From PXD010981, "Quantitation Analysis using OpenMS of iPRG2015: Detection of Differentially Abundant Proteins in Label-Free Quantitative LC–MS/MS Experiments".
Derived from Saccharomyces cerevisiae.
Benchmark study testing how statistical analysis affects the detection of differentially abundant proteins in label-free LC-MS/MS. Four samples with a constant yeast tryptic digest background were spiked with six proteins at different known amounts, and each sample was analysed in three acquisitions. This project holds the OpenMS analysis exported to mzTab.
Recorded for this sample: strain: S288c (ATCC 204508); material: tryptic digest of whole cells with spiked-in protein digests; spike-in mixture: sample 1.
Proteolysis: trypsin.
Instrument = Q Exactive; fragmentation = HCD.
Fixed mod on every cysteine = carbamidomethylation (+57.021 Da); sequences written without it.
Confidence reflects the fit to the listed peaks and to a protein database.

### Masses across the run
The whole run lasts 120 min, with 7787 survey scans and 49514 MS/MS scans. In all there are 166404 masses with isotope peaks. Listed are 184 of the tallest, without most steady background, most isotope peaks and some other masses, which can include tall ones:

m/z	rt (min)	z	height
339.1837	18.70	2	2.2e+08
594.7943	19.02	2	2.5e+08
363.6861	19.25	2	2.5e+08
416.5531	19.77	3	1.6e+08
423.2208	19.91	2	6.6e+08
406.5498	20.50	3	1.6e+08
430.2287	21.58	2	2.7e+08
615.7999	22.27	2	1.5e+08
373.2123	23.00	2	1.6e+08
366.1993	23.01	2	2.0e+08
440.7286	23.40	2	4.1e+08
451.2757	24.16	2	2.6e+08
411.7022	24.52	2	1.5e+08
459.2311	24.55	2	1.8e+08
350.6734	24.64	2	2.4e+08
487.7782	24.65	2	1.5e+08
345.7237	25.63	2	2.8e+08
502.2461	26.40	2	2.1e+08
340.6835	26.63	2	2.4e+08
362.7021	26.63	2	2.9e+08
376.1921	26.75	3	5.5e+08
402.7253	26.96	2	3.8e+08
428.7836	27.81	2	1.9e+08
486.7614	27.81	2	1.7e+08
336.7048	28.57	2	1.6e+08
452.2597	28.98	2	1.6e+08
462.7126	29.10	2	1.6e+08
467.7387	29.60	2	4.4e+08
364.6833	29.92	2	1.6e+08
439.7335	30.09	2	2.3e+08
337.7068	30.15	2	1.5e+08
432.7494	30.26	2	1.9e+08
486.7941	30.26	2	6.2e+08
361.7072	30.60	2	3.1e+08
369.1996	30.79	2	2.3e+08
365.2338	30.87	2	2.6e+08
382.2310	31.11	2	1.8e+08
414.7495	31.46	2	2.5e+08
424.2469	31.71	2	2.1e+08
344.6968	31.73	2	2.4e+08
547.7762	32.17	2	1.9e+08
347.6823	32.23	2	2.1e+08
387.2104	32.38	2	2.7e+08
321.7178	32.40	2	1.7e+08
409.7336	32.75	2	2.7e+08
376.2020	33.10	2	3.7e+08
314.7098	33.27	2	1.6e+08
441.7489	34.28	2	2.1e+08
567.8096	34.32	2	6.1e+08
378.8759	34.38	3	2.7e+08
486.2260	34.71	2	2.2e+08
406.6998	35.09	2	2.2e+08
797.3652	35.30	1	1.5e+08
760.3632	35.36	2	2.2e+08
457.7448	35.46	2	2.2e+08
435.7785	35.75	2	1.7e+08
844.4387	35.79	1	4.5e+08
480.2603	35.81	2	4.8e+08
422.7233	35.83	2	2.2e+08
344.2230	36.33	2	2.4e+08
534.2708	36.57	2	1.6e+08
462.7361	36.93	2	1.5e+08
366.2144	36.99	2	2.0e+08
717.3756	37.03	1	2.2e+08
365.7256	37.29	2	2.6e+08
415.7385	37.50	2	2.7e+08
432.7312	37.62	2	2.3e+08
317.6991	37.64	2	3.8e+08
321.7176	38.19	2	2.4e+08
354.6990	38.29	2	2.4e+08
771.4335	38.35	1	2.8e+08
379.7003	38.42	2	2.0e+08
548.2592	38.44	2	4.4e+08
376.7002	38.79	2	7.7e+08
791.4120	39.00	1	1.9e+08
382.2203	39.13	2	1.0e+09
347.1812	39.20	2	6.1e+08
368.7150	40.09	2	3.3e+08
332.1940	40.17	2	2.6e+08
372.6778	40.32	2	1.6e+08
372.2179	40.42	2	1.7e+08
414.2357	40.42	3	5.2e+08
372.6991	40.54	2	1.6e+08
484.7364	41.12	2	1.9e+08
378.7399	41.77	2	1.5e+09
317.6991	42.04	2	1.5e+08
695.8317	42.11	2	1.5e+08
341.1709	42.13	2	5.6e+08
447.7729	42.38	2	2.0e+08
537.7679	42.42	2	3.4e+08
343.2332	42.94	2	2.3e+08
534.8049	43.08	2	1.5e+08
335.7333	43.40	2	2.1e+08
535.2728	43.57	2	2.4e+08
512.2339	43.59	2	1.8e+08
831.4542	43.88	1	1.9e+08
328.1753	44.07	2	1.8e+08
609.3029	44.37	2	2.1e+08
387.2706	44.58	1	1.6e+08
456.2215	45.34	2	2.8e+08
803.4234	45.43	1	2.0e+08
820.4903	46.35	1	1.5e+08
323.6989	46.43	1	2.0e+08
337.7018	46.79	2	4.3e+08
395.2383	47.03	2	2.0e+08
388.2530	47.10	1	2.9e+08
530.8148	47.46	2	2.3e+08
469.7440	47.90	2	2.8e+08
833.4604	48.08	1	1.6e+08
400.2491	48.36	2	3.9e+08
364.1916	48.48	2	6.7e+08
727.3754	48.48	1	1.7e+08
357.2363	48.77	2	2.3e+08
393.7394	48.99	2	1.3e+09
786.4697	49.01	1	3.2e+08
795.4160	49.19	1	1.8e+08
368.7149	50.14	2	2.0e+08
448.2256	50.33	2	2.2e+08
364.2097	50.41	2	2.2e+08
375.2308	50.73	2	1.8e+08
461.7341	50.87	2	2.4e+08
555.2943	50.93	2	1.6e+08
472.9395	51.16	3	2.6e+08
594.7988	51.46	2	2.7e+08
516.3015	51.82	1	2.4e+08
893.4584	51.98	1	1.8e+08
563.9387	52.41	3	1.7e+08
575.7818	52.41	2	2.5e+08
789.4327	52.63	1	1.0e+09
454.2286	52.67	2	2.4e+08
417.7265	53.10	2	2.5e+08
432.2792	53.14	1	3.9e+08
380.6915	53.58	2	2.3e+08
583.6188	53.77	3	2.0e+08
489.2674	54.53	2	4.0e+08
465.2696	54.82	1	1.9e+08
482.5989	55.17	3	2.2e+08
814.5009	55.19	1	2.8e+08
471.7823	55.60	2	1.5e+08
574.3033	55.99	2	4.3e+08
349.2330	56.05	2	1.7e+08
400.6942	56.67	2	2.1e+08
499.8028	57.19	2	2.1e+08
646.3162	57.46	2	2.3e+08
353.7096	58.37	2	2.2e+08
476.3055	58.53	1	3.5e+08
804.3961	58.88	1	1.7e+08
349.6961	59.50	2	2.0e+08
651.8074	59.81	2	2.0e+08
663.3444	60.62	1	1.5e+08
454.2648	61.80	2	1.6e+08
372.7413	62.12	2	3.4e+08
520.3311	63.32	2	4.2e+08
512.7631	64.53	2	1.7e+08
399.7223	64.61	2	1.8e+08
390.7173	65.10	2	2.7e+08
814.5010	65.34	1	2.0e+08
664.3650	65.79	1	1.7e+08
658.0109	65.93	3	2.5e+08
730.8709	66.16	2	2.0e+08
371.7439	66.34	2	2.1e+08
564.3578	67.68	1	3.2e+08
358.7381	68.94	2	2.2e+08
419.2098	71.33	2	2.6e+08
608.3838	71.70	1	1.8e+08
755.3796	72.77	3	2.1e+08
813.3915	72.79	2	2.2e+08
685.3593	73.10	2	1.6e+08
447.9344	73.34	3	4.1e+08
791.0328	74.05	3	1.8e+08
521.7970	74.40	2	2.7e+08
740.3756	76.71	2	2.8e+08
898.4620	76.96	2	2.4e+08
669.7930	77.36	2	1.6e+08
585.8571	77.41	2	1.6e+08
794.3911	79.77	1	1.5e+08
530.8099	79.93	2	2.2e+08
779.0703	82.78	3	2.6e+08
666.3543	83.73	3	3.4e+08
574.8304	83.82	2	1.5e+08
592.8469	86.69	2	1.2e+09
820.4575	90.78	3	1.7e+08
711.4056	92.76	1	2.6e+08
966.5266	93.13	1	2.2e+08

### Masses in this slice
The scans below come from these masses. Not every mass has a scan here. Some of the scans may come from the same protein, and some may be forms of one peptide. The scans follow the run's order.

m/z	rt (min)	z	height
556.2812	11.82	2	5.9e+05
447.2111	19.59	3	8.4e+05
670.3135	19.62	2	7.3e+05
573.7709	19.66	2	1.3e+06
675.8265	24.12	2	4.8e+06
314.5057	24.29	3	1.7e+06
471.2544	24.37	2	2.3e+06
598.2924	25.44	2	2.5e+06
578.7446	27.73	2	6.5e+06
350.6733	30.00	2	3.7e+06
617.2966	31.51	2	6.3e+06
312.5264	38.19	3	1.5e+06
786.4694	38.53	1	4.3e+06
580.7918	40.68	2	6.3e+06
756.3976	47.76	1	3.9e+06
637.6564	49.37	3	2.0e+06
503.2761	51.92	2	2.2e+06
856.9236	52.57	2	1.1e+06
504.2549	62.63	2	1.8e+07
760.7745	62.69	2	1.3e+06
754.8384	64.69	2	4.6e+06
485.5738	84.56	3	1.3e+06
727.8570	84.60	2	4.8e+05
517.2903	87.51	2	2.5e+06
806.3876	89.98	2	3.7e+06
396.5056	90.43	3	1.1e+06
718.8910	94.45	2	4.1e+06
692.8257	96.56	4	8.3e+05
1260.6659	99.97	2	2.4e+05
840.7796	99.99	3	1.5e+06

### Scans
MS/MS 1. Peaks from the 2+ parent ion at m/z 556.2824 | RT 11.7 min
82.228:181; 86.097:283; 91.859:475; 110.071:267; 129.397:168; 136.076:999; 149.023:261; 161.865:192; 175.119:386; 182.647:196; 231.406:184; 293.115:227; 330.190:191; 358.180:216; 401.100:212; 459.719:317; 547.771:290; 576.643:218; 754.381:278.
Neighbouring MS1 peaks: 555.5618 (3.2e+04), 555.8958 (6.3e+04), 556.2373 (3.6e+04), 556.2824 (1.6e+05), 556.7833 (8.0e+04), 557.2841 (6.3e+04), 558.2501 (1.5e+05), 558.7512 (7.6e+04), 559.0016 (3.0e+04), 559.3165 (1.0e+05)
Labelled peaks: 175.12 (y1 +R); 754.38 (y6); 358.18 (b3 +NSR); 330.19 (a3); 547.77 (p-NH3^2)
Suggested sequence: NSRPQQPER (40%)

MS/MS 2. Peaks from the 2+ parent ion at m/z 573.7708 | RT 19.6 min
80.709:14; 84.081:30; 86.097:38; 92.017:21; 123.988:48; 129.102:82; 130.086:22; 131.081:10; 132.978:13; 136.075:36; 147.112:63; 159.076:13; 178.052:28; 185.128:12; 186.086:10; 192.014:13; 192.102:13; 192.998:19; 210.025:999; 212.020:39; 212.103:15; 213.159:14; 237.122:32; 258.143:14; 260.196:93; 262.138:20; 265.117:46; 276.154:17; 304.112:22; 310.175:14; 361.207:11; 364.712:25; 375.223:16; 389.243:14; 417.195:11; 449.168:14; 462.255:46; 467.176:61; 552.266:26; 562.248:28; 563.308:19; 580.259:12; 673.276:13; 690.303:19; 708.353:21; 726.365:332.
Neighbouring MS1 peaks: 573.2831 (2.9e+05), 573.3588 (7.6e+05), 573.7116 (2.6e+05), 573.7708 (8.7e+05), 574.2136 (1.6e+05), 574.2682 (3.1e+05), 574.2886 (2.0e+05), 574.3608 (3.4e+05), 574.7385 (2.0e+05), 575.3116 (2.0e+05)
Labelled peaks: 147.11 (y1 +K); 262.14 (y2 +D); 562.25 (y5 +DAN); 690.30 (y6 +Q); 159.08 (b2 +AS); 129.10 (y1-H2O); 130.09 (y1-NH3); 673.28 (y6-NH3); 212.10 (b3-H2O); 131.08 (a2); 84.08 (immonium K-NH3); 86.10 (immonium L/I)
Suggested sequence: ASANIQDANDK (90%)

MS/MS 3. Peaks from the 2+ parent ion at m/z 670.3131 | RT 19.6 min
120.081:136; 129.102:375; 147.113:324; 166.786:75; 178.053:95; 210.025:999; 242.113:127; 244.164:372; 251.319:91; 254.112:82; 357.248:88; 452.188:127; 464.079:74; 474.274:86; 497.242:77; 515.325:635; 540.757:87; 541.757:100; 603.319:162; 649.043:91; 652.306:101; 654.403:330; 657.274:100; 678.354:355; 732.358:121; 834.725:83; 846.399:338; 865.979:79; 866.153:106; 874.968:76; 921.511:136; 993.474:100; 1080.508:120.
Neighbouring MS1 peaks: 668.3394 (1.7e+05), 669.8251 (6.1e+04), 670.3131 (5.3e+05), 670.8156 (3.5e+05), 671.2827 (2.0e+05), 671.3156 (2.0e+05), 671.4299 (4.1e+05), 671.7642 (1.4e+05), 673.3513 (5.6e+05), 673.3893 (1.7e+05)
Labelled peaks: 147.11 (y1 +K); 474.27 (y4 +GNR); 603.32 (y5 +E); 732.36 (y6 +E); 846.40 (y7 +N); 993.47 (y8 +F); 497.24 (y8^2); 1080.51 (y9 +S); 540.76 (y9^2); 129.10 (y1-H2O); 242.11 (b3-H2O); 120.08 (immonium F)
Suggested sequence: GTTSFNEEGNRK (99%)

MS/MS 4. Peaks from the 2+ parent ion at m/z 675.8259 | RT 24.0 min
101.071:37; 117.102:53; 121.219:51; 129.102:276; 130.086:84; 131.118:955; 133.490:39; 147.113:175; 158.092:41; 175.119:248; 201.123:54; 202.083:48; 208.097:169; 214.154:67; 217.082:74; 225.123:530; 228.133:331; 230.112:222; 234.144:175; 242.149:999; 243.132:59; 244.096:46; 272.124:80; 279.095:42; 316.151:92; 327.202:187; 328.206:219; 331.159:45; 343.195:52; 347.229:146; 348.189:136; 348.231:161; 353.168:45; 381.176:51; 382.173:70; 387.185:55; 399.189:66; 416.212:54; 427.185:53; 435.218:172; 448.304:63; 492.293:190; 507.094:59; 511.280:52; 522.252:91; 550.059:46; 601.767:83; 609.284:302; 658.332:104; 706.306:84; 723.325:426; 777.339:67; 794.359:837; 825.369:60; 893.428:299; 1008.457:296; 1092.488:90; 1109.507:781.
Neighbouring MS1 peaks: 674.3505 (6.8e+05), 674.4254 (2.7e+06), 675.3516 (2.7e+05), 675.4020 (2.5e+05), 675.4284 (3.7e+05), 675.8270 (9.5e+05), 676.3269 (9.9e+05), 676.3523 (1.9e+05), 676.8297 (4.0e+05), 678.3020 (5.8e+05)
Labelled peaks: 147.11 (y1 +K); 234.14 (y2 +S); 348.19 (y3 +N); 435.22 (y4 +S); 522.25 (y5 +S); 609.28 (y6 +S); 723.33 (y7 +N); 794.36 (y8 +A); 893.43 (y9 +V); 1008.46 (y10 +D); 1109.51 (y11 +T); 242.15 (b2 +LQ); 343.20 (b3 +T); 129.10 (y1-H2O); 130.09 (y1-NH3); 331.16 (y3-NH3); 706.31 (y7-NH3); 353.17 (y7-H2O^2); 777.34 (y8-NH3); 1092.49 (y11-NH3); 225.12 (b2-NH3); 214.15 (a2); 202.08 (NS internal); 217.08 (TD internal); 230.11 (QT internal); 316.15 (TDV internal); 387.19 (TDVA internal); 101.07 (immonium Q)
Suggested sequence: LQTDVANSSSNSK (99%)

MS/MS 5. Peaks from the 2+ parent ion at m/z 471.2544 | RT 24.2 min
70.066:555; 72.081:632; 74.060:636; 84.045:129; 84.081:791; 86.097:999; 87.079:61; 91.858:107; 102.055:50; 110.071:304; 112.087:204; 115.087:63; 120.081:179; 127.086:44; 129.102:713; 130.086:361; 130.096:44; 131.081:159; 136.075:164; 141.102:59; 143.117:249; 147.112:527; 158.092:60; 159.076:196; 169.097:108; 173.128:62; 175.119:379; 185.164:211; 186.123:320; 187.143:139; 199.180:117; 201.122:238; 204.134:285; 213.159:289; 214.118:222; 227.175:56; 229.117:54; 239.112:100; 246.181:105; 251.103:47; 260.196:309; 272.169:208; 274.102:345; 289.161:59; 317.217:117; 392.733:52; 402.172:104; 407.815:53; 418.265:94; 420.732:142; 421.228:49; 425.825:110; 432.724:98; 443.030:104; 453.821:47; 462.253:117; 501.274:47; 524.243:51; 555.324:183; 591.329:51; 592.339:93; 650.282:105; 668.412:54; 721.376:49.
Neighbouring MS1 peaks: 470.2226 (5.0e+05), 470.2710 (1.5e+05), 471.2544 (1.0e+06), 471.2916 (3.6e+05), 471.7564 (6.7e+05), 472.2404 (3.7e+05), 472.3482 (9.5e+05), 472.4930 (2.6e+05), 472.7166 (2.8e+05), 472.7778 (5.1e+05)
Labelled peaks: 147.11 (y1 +K); 204.13 (y2 +G); 317.22 (y3 +L); 418.27 (y4 +T); 555.32 (y5 +H); 668.41 (y6 +I); 420.73 (y8^2 +GD); 159.08 (b2 +TG); 274.10 (b3 +D); 524.24 (b5 +IH); 129.10 (y1-H2O); 130.09 (y1-NH3); 186.12 (y2-H2O); 201.12 (y4-NH3^2); 74.06 (a1); 131.08 (a2); 462.25 (p-H2O^2); 84.08 (immonium K-NH3); 86.10 (immonium L/I); 110.07 (immonium H)
Suggested sequence: TGDIHTLGK (99%)

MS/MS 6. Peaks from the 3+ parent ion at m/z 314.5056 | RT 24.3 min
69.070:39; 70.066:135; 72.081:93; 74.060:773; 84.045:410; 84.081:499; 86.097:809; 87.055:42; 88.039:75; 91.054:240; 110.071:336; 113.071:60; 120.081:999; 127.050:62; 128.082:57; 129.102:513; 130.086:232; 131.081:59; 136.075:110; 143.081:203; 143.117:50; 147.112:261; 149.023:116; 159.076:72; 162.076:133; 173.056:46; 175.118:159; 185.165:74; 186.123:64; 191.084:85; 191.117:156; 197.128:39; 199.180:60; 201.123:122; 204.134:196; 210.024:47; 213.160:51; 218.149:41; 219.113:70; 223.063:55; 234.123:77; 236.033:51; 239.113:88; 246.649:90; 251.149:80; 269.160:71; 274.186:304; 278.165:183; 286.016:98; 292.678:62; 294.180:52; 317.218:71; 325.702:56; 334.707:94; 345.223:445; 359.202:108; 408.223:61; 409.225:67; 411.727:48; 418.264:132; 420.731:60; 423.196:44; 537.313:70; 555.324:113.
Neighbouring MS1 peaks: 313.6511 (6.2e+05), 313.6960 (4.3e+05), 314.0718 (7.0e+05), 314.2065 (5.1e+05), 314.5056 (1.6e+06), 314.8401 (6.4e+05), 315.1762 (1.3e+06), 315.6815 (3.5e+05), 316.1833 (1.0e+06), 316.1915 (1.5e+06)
The same neutral mass as scan 5, in a different charge state and at about the same time. Recurring here: that scan's b2, y1, y2, y3, y4, y5 and y8^2.
Labelled peaks: 147.11 (y1 +K); 74.06 (y1^2); 204.13 (y2 +G); 317.22 (y3 +L); 418.26 (y4 +T); 555.32 (y5 +H); 278.17 (y5^2); 334.71 (y6^2 +I); 420.73 (y8^2 +GD); 159.08 (b2 +TG); 129.10 (y1-H2O); 130.09 (y1-NH3); 186.12 (y2-H2O); 201.12 (y4-NH3^2); 537.31 (y5-H2O); 269.16 (y5-H2O^2); 325.70 (y6-H2O^2); 411.73 (y8-H2O^2); 131.08 (a2); 423.20 (GDIH internal); 84.08 (immonium K-NH3); 86.10 (immonium L/I); 88.04 (immonium D); 110.07 (immonium H)
Suggested sequence: TGDIHTLGK (99%)

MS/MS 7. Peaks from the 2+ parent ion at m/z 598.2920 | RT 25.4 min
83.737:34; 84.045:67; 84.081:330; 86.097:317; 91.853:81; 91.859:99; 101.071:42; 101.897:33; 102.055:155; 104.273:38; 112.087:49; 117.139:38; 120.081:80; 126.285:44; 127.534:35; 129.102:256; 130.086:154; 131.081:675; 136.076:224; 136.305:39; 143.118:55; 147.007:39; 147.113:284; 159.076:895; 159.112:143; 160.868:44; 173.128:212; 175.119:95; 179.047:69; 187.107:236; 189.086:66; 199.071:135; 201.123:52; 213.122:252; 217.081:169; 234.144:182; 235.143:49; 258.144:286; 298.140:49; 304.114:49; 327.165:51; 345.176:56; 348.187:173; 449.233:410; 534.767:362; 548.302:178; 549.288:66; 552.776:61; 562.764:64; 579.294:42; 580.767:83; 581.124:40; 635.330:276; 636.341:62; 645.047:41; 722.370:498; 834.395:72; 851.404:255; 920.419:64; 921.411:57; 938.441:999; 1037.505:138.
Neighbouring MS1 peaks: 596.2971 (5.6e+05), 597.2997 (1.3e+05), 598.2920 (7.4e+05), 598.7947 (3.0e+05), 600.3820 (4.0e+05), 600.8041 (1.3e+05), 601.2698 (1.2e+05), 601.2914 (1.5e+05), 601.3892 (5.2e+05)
Labelled peaks: 147.11 (y1 +K); 234.14 (y2 +S); 348.19 (y3 +N); 449.23 (y4 +T); 548.30 (y5 +V); 635.33 (y6 +S); 722.37 (y7 +S); 851.40 (y8 +E); 938.44 (y9 +S); 1037.51 (y10 +V); 159.08 (b2 +SA); 258.14 (b3 +V); 345.18 (b4 +S); 129.10 (y1-H2O); 130.09 (y1-NH3); 921.41 (y9-NH3); 327.17 (b4-H2O); 131.08 (a2); 159.11 (VS-CO internal); 173.13 (VT-CO internal); 187.11 (VS internal); 189.09 (SE-CO internal); 199.07 (SE-H2O internal); 201.12 (VT internal); 217.08 (SE internal); 304.11 (SES internal); 84.05 (immonium E-H2O); 84.08 (immonium K-NH3); 102.06 (immonium E)
Suggested sequence: SAVSESSVTNSK (99%)

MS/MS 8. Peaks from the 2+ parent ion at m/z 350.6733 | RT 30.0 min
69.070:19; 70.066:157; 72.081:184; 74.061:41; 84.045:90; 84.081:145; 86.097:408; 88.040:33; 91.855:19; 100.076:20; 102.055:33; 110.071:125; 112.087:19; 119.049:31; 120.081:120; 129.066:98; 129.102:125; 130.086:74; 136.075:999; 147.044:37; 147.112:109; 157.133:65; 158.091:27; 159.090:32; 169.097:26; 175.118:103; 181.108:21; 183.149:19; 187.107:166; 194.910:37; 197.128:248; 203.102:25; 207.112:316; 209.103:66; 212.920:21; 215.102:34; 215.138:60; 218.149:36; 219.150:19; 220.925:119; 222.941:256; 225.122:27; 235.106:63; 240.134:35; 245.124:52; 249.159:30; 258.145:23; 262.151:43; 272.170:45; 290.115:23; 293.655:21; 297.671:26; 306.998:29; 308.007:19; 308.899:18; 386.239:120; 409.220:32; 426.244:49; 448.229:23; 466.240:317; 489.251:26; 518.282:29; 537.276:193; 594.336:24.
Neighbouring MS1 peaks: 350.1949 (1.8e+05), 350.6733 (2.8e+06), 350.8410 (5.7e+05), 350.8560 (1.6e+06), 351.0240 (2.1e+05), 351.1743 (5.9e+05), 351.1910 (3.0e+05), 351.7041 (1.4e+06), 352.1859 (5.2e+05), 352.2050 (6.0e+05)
Labelled peaks: no ion series assigned
Suggested sequence: unassigned

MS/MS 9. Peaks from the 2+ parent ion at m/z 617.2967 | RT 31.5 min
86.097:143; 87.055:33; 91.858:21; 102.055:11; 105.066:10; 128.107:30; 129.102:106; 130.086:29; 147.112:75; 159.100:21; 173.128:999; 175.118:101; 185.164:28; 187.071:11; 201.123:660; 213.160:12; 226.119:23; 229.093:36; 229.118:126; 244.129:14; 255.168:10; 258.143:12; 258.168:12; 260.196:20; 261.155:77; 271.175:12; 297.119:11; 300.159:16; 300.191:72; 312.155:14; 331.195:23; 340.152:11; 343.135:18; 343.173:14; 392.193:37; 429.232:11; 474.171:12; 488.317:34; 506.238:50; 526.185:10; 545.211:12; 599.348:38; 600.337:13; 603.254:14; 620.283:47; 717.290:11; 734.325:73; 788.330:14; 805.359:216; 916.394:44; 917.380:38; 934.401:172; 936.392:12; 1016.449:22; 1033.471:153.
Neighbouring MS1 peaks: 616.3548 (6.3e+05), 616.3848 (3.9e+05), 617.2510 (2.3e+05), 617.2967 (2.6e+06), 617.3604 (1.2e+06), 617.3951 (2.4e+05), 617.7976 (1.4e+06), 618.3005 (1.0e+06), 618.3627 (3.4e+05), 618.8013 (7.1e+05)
Labelled peaks: 147.11 (y1 +K); 261.16 (y2 +N); 392.19 (y3 +M); 506.24 (y4 +N); 620.28 (y5 +N); 734.33 (y6 +N); 805.36 (y7 +A); 934.40 (y8 +E); 1033.47 (y9 +V); 201.12 (b2 +SI); 300.19 (b3 +V); 429.23 (b4 +E); 129.10 (y1-H2O); 130.09 (y1-NH3); 244.13 (y2-NH3); 603.25 (y5-NH3); 717.29 (y6-NH3); 788.33 (y7-NH3); 916.39 (y8-H2O); 917.38 (y8-NH3); 1016.45 (y9-NH3); 173.13 (a2); 185.16 (IV-CO internal); 213.16 (IV internal); 229.09 (NN internal); 229.12 (VE internal); 343.14 (NNN internal); 86.10 (immonium L/I); 87.06 (immonium N); 102.06 (immonium E)
Suggested sequence: SIVEANNNMNK (99%)

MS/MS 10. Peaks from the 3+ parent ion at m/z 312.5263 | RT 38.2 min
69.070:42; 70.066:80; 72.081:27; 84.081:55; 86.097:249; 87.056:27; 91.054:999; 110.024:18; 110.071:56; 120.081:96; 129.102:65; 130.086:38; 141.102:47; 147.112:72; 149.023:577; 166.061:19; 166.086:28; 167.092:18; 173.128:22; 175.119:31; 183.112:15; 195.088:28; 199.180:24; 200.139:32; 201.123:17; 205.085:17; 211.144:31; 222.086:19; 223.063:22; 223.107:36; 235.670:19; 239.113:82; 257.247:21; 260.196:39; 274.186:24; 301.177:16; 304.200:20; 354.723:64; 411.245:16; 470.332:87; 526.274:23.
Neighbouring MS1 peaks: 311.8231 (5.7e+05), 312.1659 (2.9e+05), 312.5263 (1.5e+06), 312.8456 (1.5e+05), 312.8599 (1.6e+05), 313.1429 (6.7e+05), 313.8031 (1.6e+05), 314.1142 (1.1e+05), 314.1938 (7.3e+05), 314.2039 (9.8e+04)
Labelled peaks: 147.11 (y1 +K); 260.20 (y2 +L); 470.33 (y4 +PL); 235.67 (y4^2); 304.20 (y5^2 +H); 354.72 (y6^2 +T); 129.10 (y1-H2O); 130.09 (y1-NH3); 87.06 (a1); 200.14 (a2); 70.07 (immonium P); 84.08 (immonium K-NH3); 86.10 (immonium L/I); 110.07 (immonium H)
Suggested sequence: NITHPLLK (99%)

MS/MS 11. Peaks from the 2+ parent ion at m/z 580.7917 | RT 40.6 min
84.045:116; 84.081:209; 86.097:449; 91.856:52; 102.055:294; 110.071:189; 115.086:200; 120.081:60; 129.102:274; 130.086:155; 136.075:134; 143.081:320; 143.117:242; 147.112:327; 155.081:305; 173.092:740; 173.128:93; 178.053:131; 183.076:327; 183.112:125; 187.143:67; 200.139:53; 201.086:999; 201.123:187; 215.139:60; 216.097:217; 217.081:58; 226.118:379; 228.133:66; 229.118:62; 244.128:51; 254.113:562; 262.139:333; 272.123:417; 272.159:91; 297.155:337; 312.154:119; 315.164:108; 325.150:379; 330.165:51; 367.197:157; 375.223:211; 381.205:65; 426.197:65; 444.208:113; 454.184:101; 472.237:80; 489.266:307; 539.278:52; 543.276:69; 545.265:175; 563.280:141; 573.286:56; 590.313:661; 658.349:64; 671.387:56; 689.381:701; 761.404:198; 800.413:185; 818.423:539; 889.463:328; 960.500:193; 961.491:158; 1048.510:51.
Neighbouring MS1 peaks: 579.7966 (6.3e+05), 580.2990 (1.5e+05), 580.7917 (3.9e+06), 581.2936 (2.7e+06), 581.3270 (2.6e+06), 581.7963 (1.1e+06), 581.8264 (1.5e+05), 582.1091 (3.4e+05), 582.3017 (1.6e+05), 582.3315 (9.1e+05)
Labelled peaks: 147.11 (y1 +K); 262.14 (y2 +D); 375.22 (y3 +L); 489.27 (y4 +N); 590.31 (y5 +T); 689.38 (y6 +V); 818.42 (y7 +E); 889.46 (y8 +A); 960.50 (y9 +A); 201.09 (b2 +EA); 272.12 (b3 +A); 129.10 (y1-H2O); 130.09 (y1-NH3); 472.24 (y4-NH3); 573.29 (y5-NH3); 800.41 (y7-H2O); 183.08 (b2-H2O); 254.11 (b3-H2O); 325.15 (b4-H2O); 102.06 (a1); 173.09 (a2); 244.13 (a3); 115.09 (AA-CO internal); 143.08 (AA internal); 173.13 (VT-CO internal); 183.11 (VT-H2O internal); 200.14 (NL-CO internal); 201.12 (VT internal); 216.10 (TN internal); 228.13 (NL internal); 229.12 (EV internal); 297.16 (VTN-H2O internal); 312.15 (EVT-H2O internal); 315.16 (VTN internal); 330.17 (EVT internal); 444.21 (EVTN internal); 84.05 (immonium E-H2O); 84.08 (immonium K-NH3); 86.10 (immonium L/I)
Suggested sequence: EAAAEVTNLDK (99%)

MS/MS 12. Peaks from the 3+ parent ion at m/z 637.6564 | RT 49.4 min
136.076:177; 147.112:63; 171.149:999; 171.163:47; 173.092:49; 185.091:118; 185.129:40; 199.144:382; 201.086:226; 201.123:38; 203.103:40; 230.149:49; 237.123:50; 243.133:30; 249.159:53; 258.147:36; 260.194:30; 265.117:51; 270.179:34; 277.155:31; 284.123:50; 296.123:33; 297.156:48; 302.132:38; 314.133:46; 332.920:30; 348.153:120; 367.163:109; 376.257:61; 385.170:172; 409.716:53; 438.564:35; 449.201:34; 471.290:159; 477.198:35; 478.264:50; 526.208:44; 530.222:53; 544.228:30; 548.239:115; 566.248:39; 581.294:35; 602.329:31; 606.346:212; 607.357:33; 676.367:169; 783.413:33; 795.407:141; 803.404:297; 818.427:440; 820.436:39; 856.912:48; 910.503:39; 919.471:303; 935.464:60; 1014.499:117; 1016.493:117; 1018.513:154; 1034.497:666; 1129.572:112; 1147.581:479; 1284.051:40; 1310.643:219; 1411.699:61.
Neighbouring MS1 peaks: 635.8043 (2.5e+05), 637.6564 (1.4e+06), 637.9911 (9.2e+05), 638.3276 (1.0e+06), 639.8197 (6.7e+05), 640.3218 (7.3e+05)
Labelled peaks: 147.11 (y1 +K); 376.26 (y3 +TK); 606.35 (y5 +TE); 818.43 (y7 +PD); 409.72 (y7^2); 919.47 (y8 +T); 1034.50 (y9 +D); 1147.58 (y10 +I); 1310.64 (y11 +Y); 1411.70 (y12 +T); 856.91 (y15^2 +AET); 199.14 (b2 +VV); 270.18 (b3 +A); 1016.49 (y9-H2O); 1129.57 (y10-H2O); 171.15 (a2); 173.09 (AE-CO internal); 185.09 (TT-H2O internal); 201.09 (AE internal); 203.10 (TT internal); 230.15 (TK internal); 237.12 (TY-CO internal); 249.16 (YI-CO internal); 265.12 (TY internal); 277.16 (YI internal); 284.12 (AET-H2O internal); 296.12 (DTP-H2O internal); 302.13 (AET internal); 314.13 (DTP internal); 544.23 (PDTET internal); 136.08 (immonium Y)
Suggested sequence: VVAETTYIDTPDTETKK (99%)

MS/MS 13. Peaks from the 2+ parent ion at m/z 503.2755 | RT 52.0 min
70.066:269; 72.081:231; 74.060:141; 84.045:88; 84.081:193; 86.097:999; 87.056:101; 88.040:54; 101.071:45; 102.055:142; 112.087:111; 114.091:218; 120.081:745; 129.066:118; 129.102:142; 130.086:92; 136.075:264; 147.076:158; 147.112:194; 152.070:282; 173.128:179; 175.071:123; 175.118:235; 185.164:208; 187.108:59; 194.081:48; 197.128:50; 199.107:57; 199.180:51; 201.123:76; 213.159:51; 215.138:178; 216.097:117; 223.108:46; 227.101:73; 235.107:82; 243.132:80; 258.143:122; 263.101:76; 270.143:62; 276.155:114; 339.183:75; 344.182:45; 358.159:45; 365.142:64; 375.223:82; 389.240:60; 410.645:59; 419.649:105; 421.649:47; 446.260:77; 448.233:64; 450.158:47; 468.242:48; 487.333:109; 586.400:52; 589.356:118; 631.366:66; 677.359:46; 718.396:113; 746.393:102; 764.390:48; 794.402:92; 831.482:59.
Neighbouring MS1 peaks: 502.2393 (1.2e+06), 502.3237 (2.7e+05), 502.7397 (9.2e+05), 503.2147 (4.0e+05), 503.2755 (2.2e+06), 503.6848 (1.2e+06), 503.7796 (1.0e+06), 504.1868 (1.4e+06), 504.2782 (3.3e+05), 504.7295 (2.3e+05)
Labelled peaks: 147.11 (y1 +K); 276.16 (y2 +E); 375.22 (y3 +V); 589.36 (y5 +TI); 718.40 (y6 +E); 831.48 (y7 +L); 175.07 (b2 +SS); 129.10 (y1-H2O); 130.09 (y1-NH3); 258.14 (y2-H2O); 270.14 (b3-H2O); 147.08 (a2); 344.18 (LET internal); 72.08 (immonium V); 74.06 (immonium T); 84.05 (immonium E-H2O); 84.08 (immonium K-NH3); 86.10 (immonium L/I); 102.06 (immonium E)
Suggested sequence: SSLETIVEK (99%)

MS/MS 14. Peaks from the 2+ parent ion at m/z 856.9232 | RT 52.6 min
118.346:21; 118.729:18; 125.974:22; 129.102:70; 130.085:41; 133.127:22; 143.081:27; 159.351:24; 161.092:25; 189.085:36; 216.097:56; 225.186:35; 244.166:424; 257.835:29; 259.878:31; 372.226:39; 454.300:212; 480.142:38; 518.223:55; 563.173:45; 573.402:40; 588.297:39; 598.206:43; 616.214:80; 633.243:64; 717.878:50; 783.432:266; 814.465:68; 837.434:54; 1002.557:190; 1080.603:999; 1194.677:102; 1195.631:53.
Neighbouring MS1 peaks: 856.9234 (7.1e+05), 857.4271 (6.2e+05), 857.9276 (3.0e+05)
Labelled peaks: 244.17 (y2 +PK); 454.30 (y4 +PL); 783.43 (y7 +NTN); 1080.60 (y10 +PSI); 189.09 (b2 +ST); 633.24 (b6); 129.10 (y1-H2O); 130.09 (y1-NH3); 616.21 (b6-NH3); 161.09 (a2); 216.10 (NT internal)
Suggested sequence: STTDNNPSINTNPLPK (90%)

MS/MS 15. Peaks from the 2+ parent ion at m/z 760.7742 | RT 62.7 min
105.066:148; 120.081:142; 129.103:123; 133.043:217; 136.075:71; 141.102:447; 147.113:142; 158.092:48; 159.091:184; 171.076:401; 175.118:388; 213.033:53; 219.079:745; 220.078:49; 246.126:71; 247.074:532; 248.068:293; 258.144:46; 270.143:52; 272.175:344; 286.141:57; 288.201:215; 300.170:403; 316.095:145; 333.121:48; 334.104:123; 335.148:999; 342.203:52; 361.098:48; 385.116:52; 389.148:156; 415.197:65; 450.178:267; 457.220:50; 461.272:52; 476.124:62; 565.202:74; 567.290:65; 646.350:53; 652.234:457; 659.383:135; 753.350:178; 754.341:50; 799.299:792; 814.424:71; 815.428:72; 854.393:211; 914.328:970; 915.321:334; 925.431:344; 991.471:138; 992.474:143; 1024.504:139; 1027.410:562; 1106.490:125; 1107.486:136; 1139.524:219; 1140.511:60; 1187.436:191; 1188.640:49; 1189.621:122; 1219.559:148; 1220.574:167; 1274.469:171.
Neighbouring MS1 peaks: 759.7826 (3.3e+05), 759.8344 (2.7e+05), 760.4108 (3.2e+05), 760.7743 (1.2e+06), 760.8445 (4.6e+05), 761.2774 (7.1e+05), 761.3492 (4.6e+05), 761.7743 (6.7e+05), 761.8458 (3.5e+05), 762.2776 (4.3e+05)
Labelled peaks: 175.12 (y1 +R); 335.15 (y2 +C); 450.18 (y3 +D); 565.20 (y4 +D); 652.23 (y5 +S); 799.30 (y6 +F); 914.33 (y7 +D); 1027.41 (y8 +L); 1187.44 (y9 +C); 1274.47 (y10 +S); 247.07 (b2 +DM); 334.10 (b3 +S); 158.09 (y1-NH3); 316.10 (b3-H2O); 476.12 (b4-H2O); 219.08 (a2); 248.07 (SC internal); 389.15 (CLD internal); 120.08 (immonium F); 133.04 (immonium C(cam))
Suggested sequence: DMSCLDFSDDCR (99%)

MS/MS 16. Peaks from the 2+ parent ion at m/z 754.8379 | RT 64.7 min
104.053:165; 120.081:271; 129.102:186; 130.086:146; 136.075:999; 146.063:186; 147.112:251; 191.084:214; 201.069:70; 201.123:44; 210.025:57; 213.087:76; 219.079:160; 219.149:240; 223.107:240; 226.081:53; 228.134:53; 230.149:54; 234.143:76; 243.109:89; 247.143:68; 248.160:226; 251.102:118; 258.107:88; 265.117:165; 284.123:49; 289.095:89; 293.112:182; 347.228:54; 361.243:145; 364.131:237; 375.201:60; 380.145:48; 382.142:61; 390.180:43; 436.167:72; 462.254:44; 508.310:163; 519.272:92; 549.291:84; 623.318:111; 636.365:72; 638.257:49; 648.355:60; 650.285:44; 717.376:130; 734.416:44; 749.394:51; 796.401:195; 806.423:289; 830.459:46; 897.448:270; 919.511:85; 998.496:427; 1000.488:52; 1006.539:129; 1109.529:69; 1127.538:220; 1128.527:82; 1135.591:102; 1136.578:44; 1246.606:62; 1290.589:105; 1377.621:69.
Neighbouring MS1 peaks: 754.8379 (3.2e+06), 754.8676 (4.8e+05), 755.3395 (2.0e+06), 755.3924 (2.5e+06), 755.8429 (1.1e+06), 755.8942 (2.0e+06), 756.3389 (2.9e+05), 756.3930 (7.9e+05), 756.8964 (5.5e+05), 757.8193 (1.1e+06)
Labelled peaks: 147.11 (y1 +K); 248.16 (y2 +T); 361.24 (y3 +L); 508.31 (y4 +F); 636.37 (y5 +Q); 796.40 (y6 +C); 897.45 (y7 +T); 998.50 (y8 +T); 1127.54 (y9 +E); 1290.59 (y10 +Y); 1377.62 (y11 +S); 219.08 (b2 +MS); 382.14 (b3 +Y); 129.10 (y1-H2O); 130.09 (y1-NH3); 230.15 (y2-H2O); 1109.53 (y9-H2O); 201.07 (b2-H2O); 364.13 (b3-H2O); 191.08 (a2); 223.11 (SY-CO internal); 251.10 (SY internal); 265.12 (YE-CO internal); 289.10 (CQ internal); 293.11 (YE internal); 380.15 (SYE internal); 104.05 (immonium M); 120.08 (immonium F); 136.08 (immonium Y)
Suggested sequence: MSYETTCQFLTK (99%)

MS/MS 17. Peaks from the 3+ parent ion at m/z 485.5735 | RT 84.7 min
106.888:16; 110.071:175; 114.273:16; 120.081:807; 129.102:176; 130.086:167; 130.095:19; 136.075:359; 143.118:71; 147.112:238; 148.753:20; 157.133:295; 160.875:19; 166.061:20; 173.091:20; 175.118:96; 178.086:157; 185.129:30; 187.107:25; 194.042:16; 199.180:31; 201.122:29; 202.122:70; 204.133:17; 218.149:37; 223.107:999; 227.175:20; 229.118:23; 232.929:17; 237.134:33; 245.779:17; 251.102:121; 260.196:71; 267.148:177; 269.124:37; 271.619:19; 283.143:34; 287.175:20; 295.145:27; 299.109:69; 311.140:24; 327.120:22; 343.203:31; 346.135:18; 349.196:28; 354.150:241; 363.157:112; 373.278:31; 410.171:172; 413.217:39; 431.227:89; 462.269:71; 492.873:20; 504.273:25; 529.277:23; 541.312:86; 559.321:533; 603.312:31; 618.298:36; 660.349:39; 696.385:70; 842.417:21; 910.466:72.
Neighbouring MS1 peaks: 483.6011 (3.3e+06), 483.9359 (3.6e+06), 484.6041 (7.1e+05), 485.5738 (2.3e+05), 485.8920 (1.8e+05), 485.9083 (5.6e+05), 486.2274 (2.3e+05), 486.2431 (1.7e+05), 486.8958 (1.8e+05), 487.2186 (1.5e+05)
Labelled peaks: 147.11 (y1 +K); 218.15 (y2 +A); 462.27 (y4 +PF); 559.32 (y5 +P); 696.39 (y6 +H); 910.47 (y8 +DV); 529.28 (y9^2 +F); 251.10 (b2 +SY); 129.10 (y1-H2O); 130.09 (y1-NH3); 201.12 (y2-NH3); 223.11 (a2); 237.13 (VH internal); 267.15 (FF-CO internal); 283.14 (YF-CO internal); 295.15 (FF internal); 311.14 (YF internal); 410.17 (FFD internal); 413.22 (PPFA internal); 110.07 (immonium H); 120.08 (immonium F); 136.08 (immonium Y)
Suggested sequence: SYFFDVHPPFAK (99%)

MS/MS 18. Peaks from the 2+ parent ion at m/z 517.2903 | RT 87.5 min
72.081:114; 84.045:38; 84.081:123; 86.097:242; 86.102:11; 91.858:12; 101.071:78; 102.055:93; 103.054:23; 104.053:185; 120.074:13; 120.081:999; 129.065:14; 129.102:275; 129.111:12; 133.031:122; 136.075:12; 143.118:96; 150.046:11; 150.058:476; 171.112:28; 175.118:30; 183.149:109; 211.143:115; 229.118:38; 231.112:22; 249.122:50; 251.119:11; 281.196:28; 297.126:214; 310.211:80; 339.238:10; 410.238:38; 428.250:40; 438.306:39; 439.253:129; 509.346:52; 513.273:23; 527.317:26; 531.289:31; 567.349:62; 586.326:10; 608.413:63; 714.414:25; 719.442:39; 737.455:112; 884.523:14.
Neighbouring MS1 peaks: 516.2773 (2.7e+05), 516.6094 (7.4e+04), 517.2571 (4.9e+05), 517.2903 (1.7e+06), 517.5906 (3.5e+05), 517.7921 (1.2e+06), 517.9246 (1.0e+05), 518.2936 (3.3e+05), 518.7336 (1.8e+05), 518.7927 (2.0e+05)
Labelled peaks: 150.06 (y1 +M); 297.13 (y2 +F); 171.11 (b2 +GL); 509.35 (b5 +KPI); 608.41 (b6 +V); 737.46 (b7 +E); 884.52 (b8 +F); 281.20 (b3-H2O); 719.44 (b7-H2O); 143.12 (a2); 183.15 (PI-CO internal); 211.14 (PI internal); 229.12 (VE internal); 310.21 (PIV internal); 339.24 (LKP internal); 438.31 (KPIV internal); 439.25 (PIVE internal); 586.33 (PIVEF internal); 72.08 (immonium V); 84.05 (immonium E-H2O); 84.08 (immonium K-NH3); 86.10 (immonium L/I); 102.06 (immonium E); 104.05 (immonium M); 120.08 (immonium F)
Suggested sequence: GLKPIVEFM (98%)

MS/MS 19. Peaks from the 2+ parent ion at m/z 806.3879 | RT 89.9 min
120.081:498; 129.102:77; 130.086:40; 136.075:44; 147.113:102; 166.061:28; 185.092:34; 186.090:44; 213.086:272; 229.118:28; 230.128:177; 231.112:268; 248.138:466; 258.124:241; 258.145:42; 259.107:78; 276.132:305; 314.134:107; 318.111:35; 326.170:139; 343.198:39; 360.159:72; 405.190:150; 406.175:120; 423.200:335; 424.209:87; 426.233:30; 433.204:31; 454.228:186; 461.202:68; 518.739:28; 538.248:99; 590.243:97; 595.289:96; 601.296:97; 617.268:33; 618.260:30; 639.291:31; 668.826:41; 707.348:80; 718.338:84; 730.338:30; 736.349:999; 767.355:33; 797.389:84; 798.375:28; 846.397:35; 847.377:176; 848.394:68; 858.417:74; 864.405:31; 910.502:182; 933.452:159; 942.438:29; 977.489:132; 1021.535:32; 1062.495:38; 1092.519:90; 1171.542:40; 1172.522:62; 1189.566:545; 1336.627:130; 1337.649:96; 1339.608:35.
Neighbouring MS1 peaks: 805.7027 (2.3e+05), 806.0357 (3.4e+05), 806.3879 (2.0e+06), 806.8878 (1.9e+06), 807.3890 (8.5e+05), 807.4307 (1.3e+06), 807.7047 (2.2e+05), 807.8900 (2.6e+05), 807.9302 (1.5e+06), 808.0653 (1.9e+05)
Labelled peaks: 147.11 (y1 +K); 538.25 (y4 +DFE); 639.29 (y5 +T); 736.35 (y6 +P); 864.41 (y7 +Q); 977.49 (y8 +L); 1092.52 (y9 +D); 595.29 (y10^2 +P); 668.83 (y11^2 +F); 276.13 (b2 +QF); 423.20 (b3 +F); 1189.57 (b10); 1336.63 (b11 +F); 129.10 (y1-H2O); 130.09 (y1-NH3); 258.15 (y2-H2O); 718.34 (y6-H2O); 360.16 (y6-NH3^2); 846.40 (y7-H2O); 847.38 (y7-NH3); 258.12 (b2-H2O); 259.11 (b2-NH3); 405.19 (b3-H2O); 406.18 (b3-NH3); 617.27 (b5-H2O); 618.26 (b5-NH3); 858.42 (b7-H2O); 1171.54 (b10-H2O); 1172.52 (b10-NH3); 248.14 (a2); 797.39 (p-H2O^2); 185.09 (PD-CO internal); 213.09 (PD internal); 229.12 (DL internal); 314.13 (PTD internal); 326.17 (PDL internal); 454.23 (PDLQ internal); 461.20 (PTDF internal); 590.24 (PTDFE internal); 120.08 (immonium F)
Suggested sequence: QFFPDLQPTDFEK (99%)

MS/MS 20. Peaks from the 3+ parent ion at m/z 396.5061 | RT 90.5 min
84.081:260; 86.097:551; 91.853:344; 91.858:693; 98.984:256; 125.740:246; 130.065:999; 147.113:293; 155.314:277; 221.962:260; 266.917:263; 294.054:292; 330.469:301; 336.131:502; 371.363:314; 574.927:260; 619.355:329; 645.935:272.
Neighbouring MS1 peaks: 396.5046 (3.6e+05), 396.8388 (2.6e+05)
Labelled peaks: no ion series assigned
Suggested sequence: unidentified

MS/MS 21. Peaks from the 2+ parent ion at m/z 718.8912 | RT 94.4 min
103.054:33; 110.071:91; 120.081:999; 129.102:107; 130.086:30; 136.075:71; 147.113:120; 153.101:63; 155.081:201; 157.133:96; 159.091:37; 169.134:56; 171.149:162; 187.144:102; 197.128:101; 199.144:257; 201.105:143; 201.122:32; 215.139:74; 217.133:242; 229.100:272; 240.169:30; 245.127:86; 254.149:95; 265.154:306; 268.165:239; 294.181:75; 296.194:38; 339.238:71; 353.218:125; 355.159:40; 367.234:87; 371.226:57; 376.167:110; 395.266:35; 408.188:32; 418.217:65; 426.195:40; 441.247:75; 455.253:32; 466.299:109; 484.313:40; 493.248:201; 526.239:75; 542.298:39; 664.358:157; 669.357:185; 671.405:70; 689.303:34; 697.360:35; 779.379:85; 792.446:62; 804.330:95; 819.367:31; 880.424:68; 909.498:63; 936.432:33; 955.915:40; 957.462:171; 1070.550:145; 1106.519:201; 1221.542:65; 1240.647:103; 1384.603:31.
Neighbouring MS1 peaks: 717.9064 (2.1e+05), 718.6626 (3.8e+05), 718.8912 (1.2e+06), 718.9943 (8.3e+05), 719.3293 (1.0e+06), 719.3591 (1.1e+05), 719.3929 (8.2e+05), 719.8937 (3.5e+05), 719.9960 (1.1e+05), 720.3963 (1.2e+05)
Labelled peaks: 147.11 (y1 +K); 294.18 (y2 +F); 441.25 (y3 +F); 542.30 (y4 +T); 957.46 (y8); 1070.55 (y9 +L); 1240.65 (y11 +GL); 669.36 (y12^2 +P); 197.13 (b2 +VP); 254.15 (b3 +G); 367.23 (b4 +L); 129.10 (y1-H2O); 130.09 (y1-NH3); 169.13 (a2); 339.24 (a4); 268.17 (PGL internal); 371.23 (GLLS internal); 120.08 (immonium F)
Suggested sequence: VPGLLSNDVTFFK (99%)
Likely also present: FPPFSGHYDPETDFVWGR/3 at m/z 718.66, with 245.13 (b2); 418.22 (y3); 664.36 (y5); 779.38 (y6); 880.42 (y7); 1106.52 (y9)

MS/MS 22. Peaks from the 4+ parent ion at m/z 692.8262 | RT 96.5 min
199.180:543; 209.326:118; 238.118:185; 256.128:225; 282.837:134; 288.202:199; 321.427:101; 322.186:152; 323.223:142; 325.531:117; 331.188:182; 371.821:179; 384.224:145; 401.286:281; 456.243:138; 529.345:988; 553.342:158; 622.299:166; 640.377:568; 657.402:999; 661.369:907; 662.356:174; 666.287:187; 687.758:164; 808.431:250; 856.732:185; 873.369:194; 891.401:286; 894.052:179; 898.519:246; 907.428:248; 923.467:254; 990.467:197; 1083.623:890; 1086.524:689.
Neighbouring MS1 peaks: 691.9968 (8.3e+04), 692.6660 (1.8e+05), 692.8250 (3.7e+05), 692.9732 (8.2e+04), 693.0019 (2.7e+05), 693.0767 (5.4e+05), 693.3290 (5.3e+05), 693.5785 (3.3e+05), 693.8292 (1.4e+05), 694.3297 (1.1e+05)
Labelled peaks: no ion series assigned
Suggested sequence: none found

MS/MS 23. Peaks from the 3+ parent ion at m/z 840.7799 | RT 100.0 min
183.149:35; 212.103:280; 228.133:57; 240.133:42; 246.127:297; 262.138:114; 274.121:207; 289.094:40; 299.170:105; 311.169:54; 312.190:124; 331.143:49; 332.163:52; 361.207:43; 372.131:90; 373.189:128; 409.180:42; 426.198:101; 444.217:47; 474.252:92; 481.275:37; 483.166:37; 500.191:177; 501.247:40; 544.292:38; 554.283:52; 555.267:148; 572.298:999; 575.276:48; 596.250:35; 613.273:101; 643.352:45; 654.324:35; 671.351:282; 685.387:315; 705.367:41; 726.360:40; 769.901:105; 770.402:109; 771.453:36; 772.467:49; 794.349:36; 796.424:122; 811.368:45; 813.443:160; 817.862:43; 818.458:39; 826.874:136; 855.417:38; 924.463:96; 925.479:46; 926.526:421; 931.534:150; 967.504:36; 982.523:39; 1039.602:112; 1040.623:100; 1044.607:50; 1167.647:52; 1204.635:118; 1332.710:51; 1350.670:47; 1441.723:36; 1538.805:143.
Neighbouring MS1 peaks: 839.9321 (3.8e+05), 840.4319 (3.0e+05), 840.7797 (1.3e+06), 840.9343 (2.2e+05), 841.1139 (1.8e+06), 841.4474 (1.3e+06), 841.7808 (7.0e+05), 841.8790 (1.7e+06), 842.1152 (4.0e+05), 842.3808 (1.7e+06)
Labelled peaks: 262.14 (y2 +DK); 361.21 (y3 +V); 572.30 (y5 +PN); 685.39 (y6 +L); 813.44 (y7 +Q); 926.53 (y8 +L); 1039.60 (y9 +I); 1441.72 (y12 +NCQ); 1538.81 (y13 +P); 769.90 (y13^2); 925.48 (y16^2 +PLT); 274.12 (b2 +CI); 373.19 (b3 +V); 501.25 (b4 +Q); 671.35 (b6 +AV); 982.52 (b9 +PLT); 796.42 (y7-NH3); 654.32 (b6-NH3); 246.13 (a2); 643.35 (a6); 212.10 (PN internal); 228.13 (VQ internal); 289.09 (CQ internal); 299.17 (VQA internal); 311.17 (PNV internal); 312.19 (PLT internal); 372.13 (PNC internal); 426.20 (PNVD internal); 500.19 (PNCQ internal); 613.27 (PNCQI internal); 726.36 (PNCQIL internal); 770.40 (y13^2 13C)
Suggested sequence: CIVQAVPLTPNCQILQLPNVDK (99%)

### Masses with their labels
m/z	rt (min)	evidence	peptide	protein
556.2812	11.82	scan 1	NSRPQQPER (only a guess)	CUE5, if the peptide is right
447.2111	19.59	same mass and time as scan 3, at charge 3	GTTSFNEEGNRK	NET1
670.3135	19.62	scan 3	GTTSFNEEGNRK	NET1
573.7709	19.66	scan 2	ASANIQDANDK	NET1
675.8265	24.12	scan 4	LQTDVANSSSNSK	RPA190
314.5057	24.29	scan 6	TGDIHTLGK	SEC63
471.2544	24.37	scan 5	TGDIHTLGK	SEC63
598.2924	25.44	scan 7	SAVSESSVTNSK	NET1
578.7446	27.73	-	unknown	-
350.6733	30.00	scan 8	unknown	-
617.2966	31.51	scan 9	SIVEANNNMNK	RPA190
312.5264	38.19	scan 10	NITHPLLK	NUP100
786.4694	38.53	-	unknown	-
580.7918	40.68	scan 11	EAAAEVTNLDK	RPA190
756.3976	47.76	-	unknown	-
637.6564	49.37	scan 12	VVAETTYIDTPDTETKK	CUE5
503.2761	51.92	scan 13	SSLETIVEK	NET1
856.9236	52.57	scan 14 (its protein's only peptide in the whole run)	STTDNNPSINTNPLPK	IOC3 (rests on one peptide)
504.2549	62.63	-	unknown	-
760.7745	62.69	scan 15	DMSCLDFSDDCR	TAF5
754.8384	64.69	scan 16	MSYETTCQFLTK	RPA190
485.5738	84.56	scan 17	SYFFDVHPPFAK	PMT4
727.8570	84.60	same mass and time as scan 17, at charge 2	SYFFDVHPPFAK	PMT4
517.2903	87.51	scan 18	GLKPIVEFM	PDB1
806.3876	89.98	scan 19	QFFPDLQPTDFEK	SEC63
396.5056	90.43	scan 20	unknown	-
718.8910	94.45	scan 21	VPGLLSNDVTFFK	NUP100
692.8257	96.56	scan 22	unknown	-
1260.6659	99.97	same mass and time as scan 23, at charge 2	CIVQAVPLTPNCQILQLPNVDK	SEC63
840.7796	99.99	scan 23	CIVQAVPLTPNCQILQLPNVDK	SEC63

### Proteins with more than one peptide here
- Scans 2, 3, 7 and 13: 4 peptides of Nucleolar protein NET1 (NET1, P47035). These scans cover residues 496-504, 779-790, 837-848 and 898-908 of its 1189 residues.
- Scans 4, 9, 11 and 16: 4 peptides of DNA-directed RNA polymerase I subunit RPA190 (RPA190, P10964). These scans cover residues 856-866, 1351-1363, 1431-1441 and 1613-1624 of its 1664 residues.
- Scans 5, 6, 19 and 23: 3 peptides of Protein translocation protein SEC63 (SEC63, P14906). These scans cover residues 292-304, 358-379 and 386-394 of its 663 residues.
- Scans 10 and 21: 2 peptides of Nucleoporin NUP100/NSP100 (NUP100, Q02629). These scans cover residues 802-814 and 918-925 of its 959 residues.